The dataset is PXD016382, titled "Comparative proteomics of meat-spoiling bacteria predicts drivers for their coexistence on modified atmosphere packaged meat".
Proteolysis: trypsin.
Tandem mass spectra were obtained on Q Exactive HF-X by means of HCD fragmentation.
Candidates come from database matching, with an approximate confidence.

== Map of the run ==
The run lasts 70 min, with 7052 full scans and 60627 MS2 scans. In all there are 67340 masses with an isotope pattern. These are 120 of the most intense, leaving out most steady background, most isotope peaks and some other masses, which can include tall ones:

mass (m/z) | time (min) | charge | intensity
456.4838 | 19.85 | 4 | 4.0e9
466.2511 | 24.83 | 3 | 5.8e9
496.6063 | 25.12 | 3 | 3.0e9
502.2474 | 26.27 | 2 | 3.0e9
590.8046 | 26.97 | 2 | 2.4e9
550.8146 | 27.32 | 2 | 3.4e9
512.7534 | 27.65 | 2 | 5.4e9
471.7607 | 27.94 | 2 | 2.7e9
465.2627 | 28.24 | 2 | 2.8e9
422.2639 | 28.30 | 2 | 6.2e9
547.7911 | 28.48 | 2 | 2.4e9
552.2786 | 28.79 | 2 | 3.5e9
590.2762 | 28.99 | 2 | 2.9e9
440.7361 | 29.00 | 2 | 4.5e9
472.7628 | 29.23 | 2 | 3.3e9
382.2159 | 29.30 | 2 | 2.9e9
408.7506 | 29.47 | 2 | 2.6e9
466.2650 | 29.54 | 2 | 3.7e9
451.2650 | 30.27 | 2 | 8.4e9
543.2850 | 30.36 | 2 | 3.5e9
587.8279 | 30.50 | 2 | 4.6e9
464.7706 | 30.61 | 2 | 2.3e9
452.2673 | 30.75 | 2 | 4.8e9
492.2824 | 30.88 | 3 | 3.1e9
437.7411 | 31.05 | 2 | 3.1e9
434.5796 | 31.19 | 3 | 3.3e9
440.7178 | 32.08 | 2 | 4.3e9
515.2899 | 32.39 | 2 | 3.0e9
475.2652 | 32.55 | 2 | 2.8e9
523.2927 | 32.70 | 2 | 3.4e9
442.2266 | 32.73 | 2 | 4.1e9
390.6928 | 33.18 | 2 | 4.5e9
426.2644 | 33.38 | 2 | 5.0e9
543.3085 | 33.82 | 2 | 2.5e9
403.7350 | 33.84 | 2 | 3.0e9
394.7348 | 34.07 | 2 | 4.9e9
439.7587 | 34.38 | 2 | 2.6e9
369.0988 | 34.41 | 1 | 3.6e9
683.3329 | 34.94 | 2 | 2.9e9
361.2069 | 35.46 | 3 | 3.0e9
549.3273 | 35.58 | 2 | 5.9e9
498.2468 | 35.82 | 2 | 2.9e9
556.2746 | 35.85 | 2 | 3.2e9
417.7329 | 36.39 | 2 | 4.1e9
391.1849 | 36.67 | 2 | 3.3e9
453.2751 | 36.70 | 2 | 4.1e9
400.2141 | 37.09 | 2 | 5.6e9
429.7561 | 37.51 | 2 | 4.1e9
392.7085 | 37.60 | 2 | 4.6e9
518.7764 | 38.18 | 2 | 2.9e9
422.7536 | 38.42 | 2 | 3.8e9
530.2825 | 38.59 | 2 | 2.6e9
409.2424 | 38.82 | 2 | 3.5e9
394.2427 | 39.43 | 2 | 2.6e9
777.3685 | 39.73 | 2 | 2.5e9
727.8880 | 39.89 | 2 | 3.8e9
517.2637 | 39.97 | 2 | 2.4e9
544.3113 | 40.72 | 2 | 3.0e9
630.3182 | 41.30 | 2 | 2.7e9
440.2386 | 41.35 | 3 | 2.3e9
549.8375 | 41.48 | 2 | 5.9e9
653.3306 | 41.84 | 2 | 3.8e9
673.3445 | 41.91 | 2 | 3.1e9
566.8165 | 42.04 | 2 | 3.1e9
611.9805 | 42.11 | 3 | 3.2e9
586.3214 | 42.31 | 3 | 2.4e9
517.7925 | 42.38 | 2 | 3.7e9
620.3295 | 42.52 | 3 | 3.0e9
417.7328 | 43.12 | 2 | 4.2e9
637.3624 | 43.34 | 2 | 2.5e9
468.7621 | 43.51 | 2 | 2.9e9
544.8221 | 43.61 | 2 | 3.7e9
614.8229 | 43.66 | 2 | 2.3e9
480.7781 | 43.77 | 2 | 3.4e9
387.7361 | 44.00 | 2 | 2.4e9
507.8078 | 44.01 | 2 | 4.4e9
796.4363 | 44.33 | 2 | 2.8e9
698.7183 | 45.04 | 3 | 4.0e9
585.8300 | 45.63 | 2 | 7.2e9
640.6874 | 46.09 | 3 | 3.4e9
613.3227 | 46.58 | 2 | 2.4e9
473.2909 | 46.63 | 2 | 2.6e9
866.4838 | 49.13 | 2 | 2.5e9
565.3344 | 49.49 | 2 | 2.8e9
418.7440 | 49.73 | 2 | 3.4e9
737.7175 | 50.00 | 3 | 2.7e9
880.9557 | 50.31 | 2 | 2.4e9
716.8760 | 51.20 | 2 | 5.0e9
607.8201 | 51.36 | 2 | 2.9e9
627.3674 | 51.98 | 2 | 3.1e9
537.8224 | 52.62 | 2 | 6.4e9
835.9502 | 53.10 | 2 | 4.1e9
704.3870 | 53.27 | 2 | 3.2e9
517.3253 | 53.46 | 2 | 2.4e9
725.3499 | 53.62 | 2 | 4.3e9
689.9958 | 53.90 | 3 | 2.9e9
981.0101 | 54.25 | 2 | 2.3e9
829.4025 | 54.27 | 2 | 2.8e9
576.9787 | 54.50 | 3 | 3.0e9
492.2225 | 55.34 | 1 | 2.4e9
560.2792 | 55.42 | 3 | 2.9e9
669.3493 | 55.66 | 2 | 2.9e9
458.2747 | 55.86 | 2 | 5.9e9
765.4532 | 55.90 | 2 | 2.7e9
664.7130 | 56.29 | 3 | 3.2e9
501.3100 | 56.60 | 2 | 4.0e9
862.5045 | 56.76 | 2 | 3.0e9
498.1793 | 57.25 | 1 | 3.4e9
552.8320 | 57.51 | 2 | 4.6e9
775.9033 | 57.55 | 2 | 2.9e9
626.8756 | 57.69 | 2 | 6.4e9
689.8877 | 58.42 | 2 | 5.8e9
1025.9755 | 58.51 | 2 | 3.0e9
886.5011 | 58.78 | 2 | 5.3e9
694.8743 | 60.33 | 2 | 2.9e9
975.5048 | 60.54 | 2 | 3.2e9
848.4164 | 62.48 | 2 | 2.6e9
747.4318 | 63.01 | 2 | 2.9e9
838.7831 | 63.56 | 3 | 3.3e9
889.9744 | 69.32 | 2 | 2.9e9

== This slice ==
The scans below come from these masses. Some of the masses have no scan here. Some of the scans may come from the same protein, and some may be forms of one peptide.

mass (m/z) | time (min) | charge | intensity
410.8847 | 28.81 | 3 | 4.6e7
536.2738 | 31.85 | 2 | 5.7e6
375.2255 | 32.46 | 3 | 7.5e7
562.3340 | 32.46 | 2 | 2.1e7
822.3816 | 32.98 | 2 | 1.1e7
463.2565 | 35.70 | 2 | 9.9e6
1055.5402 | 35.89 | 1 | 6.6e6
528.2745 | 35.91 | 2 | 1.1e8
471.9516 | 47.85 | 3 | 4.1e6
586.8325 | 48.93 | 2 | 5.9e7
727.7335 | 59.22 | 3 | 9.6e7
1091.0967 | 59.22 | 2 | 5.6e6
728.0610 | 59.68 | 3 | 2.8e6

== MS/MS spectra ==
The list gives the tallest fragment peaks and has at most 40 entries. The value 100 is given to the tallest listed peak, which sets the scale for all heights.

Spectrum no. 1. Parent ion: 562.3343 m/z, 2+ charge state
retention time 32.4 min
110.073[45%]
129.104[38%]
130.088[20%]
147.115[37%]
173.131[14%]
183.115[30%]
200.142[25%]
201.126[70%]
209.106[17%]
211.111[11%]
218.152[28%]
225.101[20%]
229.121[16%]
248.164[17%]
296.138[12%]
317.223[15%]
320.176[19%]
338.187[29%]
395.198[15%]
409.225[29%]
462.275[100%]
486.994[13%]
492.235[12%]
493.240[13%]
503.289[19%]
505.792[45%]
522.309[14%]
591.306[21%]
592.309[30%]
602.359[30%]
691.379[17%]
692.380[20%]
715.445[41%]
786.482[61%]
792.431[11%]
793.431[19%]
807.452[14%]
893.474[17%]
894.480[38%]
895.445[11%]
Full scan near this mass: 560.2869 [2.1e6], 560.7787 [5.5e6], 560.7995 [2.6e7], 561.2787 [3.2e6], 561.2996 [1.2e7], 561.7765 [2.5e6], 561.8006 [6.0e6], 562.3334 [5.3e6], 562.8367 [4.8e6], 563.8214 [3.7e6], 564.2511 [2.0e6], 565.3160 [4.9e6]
Matched peaks:
y9++: 462.275
b2: 201.126
y8: 786.482
imm H: 110.073
y10++: 505.792
y7: 715.445
y1-H2O: 129.104
y1: 147.115
b2-H2O: 183.115
y6: 602.359
b3: 338.187
b4: 409.225
y2: 218.152
y2-H2O: 200.142
y1-NH3: 130.088
internal-SH: 225.101
b3-H2O: 320.176
y5: 503.289
internal-HA: 209.106
internal-EV: 229.121
y3: 317.223
b8: 807.452
a2: 173.131
b5: 522.309
internal-SHA: 296.138
internal-EV-H2O: 211.111
Peptide call: ISHAIVGEVAK, probability 99%
Protein: tRNA (Adenine(22)-N(1))-methyltransferase TrmK (C122C_1197, A0A9Q3SX65)

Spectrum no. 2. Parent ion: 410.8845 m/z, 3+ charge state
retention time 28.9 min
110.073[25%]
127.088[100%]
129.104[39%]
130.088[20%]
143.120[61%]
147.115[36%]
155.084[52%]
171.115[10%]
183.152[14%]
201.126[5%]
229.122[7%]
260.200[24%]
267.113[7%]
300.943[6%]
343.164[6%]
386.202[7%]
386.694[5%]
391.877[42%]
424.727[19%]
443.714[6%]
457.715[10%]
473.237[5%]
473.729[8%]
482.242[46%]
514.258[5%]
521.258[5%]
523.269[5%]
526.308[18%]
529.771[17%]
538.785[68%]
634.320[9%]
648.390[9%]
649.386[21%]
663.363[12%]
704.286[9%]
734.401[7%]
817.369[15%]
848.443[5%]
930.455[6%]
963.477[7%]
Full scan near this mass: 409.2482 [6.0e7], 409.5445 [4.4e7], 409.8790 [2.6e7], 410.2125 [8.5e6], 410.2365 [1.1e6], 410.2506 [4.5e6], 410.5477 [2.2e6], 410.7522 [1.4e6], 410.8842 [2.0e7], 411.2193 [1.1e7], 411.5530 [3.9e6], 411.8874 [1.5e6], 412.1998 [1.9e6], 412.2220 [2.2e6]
Matched peaks:
a2: 127.088
y9++: 538.785
b2: 155.084
y8++: 482.242
y10+++: 391.877
y1-H2O: 129.104
y1: 147.115
imm H: 110.073
y2: 260.200
y1-NH3: 130.088
y7++: 424.727
y4: 526.308
y5: 663.363
y8-NH3++: 473.729
internal-HE: 267.113
y6: 734.401
y8: 963.477
internal-LD: 229.122
internal-LDN: 343.164
internal-LD-CO: 201.126
y8-H2O++: 473.237
y7: 848.443
Peptide call: GPLDNAHHELK, probability 99%
Protein: tRNA (Adenine(22)-N(1))-methyltransferase TrmK (C122C_1197, A0A9Q3SX65)

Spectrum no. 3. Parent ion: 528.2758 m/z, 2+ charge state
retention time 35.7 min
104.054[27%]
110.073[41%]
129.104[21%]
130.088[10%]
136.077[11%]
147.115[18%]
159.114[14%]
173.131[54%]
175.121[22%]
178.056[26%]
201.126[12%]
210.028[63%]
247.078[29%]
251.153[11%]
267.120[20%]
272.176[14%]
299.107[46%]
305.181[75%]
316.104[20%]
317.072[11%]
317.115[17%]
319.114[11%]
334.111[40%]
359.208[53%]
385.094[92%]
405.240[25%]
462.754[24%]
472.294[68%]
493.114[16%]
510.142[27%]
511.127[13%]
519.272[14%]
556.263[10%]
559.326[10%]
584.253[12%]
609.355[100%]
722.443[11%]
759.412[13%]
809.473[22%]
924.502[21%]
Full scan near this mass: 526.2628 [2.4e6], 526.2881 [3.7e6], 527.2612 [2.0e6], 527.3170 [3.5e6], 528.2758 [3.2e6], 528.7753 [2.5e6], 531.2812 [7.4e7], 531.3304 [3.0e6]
Matched peaks:
y5: 609.355
y5++: 305.181
y4: 472.294
internal-SI-CO: 173.131
y3: 359.208
imm H: 110.073
b3: 334.111
b2: 247.078
imm M: 104.054
y7++: 405.240
y8++: 462.754
y1: 175.121
y7: 809.473
y8: 924.502
b3-H2O: 316.104
y2: 272.176
p-H2O++: 519.272
internal-SI: 201.126
b5: 584.253
internal-IH: 251.153
y6: 722.443
a5: 556.263
Peptide call: MDSIHLSPR, probability 99%
Protein: tRNA (Adenine(22)-N(1))-methyltransferase TrmK (C122C_1197, A0A9Q3SX65)

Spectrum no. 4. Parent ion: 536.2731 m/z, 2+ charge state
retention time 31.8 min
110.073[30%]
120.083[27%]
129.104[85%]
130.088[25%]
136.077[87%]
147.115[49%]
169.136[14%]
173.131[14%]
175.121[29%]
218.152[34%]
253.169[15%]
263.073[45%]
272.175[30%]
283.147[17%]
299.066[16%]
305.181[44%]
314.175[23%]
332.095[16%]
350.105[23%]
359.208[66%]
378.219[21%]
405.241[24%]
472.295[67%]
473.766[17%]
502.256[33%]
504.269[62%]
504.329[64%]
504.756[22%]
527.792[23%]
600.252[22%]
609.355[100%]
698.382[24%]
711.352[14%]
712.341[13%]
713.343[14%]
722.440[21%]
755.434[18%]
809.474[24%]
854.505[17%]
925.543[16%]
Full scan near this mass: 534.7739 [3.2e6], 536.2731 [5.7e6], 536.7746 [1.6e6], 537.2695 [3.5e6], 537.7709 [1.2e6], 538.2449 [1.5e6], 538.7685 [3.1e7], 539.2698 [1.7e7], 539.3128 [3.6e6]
Against scan 3, the neutral mass is about 15.99 Da heavier. The peaks in common include scan 3's y2, y3, y4, y5, y5++, y6, y7 and y7++. Moved by the same mass: that scan's b2 to 263.073, b3 to 350.105, b5 to 600.252.
Matched peaks:
y5: 609.355
y4: 472.295
y3: 359.208
b2: 263.073
y5++: 305.181
y2: 272.175
imm H: 110.073
y1: 175.121
y7++: 405.241
y7: 809.474
b3: 350.105
b5: 600.252
y6: 722.440
b3-H2O: 332.095
b6: 713.343
Peptide call: M[+15.9949]DSIHLSPR, probability 99%
Protein: tRNA (Adenine(22)-N(1))-methyltransferase TrmK (C122C_1197, A0A9Q3SX65)

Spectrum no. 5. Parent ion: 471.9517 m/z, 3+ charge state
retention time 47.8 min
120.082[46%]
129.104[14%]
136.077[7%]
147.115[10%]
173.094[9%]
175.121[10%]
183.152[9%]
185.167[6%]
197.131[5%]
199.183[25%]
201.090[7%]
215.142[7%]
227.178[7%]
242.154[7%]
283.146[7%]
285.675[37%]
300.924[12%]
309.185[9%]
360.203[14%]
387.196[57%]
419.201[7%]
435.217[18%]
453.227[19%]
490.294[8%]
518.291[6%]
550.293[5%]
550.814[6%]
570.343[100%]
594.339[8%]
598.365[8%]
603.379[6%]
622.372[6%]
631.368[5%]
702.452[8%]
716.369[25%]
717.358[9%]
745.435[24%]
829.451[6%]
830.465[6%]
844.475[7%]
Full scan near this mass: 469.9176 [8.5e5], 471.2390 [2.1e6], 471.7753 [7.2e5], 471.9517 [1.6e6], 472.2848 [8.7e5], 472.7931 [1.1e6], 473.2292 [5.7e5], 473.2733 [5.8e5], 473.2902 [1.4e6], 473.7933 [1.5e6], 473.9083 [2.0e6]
Matched peaks:
y5: 570.343
imm F: 120.082
y5++: 285.675
b7: 745.435
y3: 360.203
y1: 175.121
b6: 598.365
internal-AVA: 242.154
internal-VP: 197.131
Peptide call: LKAVADFVPLNAR, probability 90%
Protein: tRNA (Adenine(22)-N(1))-methyltransferase TrmK (C122C_1197, A0A9Q3SX65)

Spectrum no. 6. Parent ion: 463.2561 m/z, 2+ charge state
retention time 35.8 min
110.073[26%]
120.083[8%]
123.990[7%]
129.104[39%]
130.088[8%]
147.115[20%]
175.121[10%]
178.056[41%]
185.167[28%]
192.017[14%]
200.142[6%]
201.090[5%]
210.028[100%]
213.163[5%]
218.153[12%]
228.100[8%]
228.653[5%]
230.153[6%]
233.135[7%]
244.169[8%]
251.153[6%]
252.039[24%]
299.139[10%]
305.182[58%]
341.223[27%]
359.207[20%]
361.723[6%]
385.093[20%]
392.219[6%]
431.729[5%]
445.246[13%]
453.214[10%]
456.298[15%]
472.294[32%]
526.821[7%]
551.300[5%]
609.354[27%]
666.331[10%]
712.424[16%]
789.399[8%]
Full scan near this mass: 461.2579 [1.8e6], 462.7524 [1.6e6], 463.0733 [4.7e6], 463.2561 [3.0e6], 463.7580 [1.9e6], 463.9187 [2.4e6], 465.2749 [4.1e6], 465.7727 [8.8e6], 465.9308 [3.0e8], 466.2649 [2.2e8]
Matched peaks:
y5++: 305.182
y4: 472.294
y5: 609.354
imm H: 110.073
y3: 359.207
y1: 175.121
b4: 453.214
y6++: 361.723
Peptide call: DSIHLSPR selected as M+1, probability 99%
Protein: tRNA (Adenine(22)-N(1))-methyltransferase TrmK (C122C_1197, A0A9Q3SX65)

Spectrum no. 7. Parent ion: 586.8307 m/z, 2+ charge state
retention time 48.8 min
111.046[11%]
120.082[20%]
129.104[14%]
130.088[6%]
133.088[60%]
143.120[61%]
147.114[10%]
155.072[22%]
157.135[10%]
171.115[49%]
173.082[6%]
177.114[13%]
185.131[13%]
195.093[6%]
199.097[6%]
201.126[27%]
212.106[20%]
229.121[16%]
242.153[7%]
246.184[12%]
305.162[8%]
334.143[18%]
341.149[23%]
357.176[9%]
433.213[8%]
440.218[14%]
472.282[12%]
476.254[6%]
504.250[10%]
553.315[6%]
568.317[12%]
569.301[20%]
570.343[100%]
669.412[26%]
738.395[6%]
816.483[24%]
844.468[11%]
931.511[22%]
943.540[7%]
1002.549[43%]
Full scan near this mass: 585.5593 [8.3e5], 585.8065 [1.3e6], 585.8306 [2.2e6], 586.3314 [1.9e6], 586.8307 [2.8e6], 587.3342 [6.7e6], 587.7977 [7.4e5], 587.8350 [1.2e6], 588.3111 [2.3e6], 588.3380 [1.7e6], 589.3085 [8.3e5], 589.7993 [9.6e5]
Matched peaks:
y5: 570.343
a2: 143.120
b2: 171.115
y9: 1002.549
y6: 669.412
y7: 816.483
y8: 931.511
imm F: 120.082
internal-ADF: 334.143
b5: 504.250
internal-VADF: 433.213
b3: 242.153
a5: 476.254
y5-NH3: 553.315
Peptide call: AVADFVPLNAR, probability 99%
Protein: tRNA (Adenine(22)-N(1))-methyltransferase TrmK (C122C_1197, A0A9Q3SX65)

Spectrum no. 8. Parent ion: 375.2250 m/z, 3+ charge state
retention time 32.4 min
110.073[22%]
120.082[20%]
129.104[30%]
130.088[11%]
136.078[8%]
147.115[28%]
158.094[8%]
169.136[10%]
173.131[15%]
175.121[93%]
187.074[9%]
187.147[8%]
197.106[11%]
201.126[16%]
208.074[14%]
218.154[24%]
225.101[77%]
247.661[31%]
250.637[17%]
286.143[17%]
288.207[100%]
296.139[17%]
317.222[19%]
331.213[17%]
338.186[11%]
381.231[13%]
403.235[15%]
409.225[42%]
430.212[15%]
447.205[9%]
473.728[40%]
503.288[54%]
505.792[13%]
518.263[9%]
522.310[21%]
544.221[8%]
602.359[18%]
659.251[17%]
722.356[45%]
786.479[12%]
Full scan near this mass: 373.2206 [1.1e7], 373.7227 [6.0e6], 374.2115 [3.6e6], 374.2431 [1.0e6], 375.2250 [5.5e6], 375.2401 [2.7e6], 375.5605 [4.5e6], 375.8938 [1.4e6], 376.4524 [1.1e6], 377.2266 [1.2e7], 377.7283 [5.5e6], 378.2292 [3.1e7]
Same neutral mass as scan 1, in a different charge state and at about the same time. Recurring here: that scan's b5, y1, y2, y3, y5, y6, y8 and y10++.
Matched peaks:
y5: 503.288
b4: 409.225
y1-H2O: 129.104
y1: 147.115
y2: 218.154
imm H: 110.073
b5: 522.310
y3: 317.222
y6: 602.359
internal-VGE: 286.143
internal-SHA: 296.139
b2: 201.126
a2: 173.131
y10++: 505.792
a4: 381.231
y8: 786.479
y1-NH3: 130.088
b3: 338.186
Peptide call: ISHAIVGEVAK, probability 99%
Protein: tRNA (Adenine(22)-N(1))-methyltransferase TrmK (C122C_1197, A0A9Q3SX65)

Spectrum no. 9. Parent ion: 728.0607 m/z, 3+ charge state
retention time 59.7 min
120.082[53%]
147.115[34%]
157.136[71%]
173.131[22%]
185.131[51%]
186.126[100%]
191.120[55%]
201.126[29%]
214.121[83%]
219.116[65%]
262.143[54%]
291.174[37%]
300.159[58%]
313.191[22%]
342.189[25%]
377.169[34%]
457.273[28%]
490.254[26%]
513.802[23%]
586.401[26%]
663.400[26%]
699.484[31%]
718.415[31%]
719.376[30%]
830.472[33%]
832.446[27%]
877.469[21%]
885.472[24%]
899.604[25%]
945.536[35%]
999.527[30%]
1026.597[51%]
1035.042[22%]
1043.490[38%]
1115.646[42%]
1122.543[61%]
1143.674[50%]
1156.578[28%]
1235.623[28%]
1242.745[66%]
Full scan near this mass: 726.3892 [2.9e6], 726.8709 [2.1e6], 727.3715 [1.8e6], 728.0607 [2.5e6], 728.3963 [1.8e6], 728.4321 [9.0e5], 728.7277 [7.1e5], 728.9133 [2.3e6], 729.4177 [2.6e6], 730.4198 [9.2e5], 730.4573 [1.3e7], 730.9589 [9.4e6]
Matched peaks:
a2: 157.136
b3: 300.159
y2: 262.143
b2: 185.131
y9: 1026.597
b10: 1043.490
y1: 147.115
y3: 377.169
y7: 830.472
y18++: 999.527
b11: 1156.578
b12-H2O: 1235.623
y4: 490.254
y16++: 885.472
y9++: 513.802
y19++: 1035.042
Peptide call: LADIGSDHAYLPVNLLLN[+0.9840]DK, probability 99%
Protein: tRNA (Adenine(22)-N(1))-methyltransferase TrmK (C122C_1197, A0A9Q3SX65)

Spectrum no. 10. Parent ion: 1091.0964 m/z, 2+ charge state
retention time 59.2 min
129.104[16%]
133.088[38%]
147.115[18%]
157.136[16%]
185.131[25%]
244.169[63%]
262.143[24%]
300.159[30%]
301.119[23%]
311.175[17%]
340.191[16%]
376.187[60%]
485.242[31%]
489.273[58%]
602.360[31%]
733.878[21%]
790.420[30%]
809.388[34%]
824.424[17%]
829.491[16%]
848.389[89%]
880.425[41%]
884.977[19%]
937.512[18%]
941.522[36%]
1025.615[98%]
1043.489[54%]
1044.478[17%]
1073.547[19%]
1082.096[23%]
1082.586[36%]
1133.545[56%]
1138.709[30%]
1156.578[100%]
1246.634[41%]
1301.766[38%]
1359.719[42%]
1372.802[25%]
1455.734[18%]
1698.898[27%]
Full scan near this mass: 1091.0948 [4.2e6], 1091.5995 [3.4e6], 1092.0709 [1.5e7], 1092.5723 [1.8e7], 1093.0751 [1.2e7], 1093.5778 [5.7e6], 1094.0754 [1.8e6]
Compared with scan 9, the neutral mass is about 0.98 Da lighter. Recurring here: scan 9's b2, b3, b10, b11, y1 and y2. Shifted by that mass, divided by the ion's charge: that scan's y3 to 376.187, y4 to 489.273, y7 to 829.491, y9 to 1025.615, y16++ to 884.977.
Matched peaks:
b11: 1156.578
y9: 1025.615
y3: 376.187
y4: 489.273
b10: 1043.489
b9: 880.425
y11: 1301.766
y17++: 941.522
p-NH3++: 1082.586
b8: 809.388
y5: 602.360
b15++: 790.420
b3: 300.159
y10: 1138.709
b2: 185.131
y12: 1372.802
y2: 262.143
p-H2O++: 1082.096
b14++: 733.878
y16++: 884.977
y1: 147.115
internal-PVN: 311.175
y7: 829.491
a2: 157.136
y1-H2O: 129.104
Peptide call: LADIGSDHAYLPVNLLLNDK, probability 99%
Protein: tRNA (Adenine(22)-N(1))-methyltransferase TrmK (C122C_1197, A0A9Q3SX65)
Probable second peptide in the scan: ALANDPEILISDEATSALDPK [z=2] - y2 244.169, b5 485.242, b8 824.424, b9 937.512, y11 1133.545, y12 1246.634, y13 1359.719, y16 1698.898

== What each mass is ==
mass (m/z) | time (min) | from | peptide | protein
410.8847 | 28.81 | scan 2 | GPLDNAHHELK | tRNA (Adenine(22)-N(1))-methyltransferase TrmK (A0A9Q3SX65)
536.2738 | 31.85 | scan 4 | M[+15.9949]DSIHLSPR | tRNA (Adenine(22)-N(1))-methyltransferase TrmK (A0A9Q3SX65)
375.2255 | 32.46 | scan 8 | ISHAIVGEVAK | tRNA (Adenine(22)-N(1))-methyltransferase TrmK (A0A9Q3SX65)
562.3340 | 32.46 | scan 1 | ISHAIVGEVAK | tRNA (Adenine(22)-N(1))-methyltransferase TrmK (A0A9Q3SX65)
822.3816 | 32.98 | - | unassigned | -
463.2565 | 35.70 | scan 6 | DSIHLSPR selected as M+1 | tRNA (Adenine(22)-N(1))-methyltransferase TrmK (A0A9Q3SX65)
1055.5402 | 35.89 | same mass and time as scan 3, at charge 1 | MDSIHLSPR | tRNA (Adenine(22)-N(1))-methyltransferase TrmK (A0A9Q3SX65)
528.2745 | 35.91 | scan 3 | MDSIHLSPR | tRNA (Adenine(22)-N(1))-methyltransferase TrmK (A0A9Q3SX65)
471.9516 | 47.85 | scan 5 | LKAVADFVPLNAR | tRNA (Adenine(22)-N(1))-methyltransferase TrmK (A0A9Q3SX65)
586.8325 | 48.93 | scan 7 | AVADFVPLNAR | tRNA (Adenine(22)-N(1))-methyltransferase TrmK (A0A9Q3SX65)
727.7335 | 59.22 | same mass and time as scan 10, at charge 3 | LADIGSDHAYLPVNLLLNDK | tRNA (Adenine(22)-N(1))-methyltransferase TrmK (A0A9Q3SX65)
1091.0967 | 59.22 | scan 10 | LADIGSDHAYLPVNLLLNDK | tRNA (Adenine(22)-N(1))-methyltransferase TrmK (A0A9Q3SX65)
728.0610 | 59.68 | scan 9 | LADIGSDHAYLPVNLLLN[+0.9840]DK | tRNA (Adenine(22)-N(1))-methyltransferase TrmK (A0A9Q3SX65)

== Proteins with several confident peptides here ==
- Scans 1, 2, 3, 4, 5, 6, 7, 8, 9 and 10: 7 peptides of tRNA (Adenine(22)-N(1))-methyltransferase TrmK (C122C_1197, A0A9Q3SX65). These scans cover residues 1-64 of its 231 residues.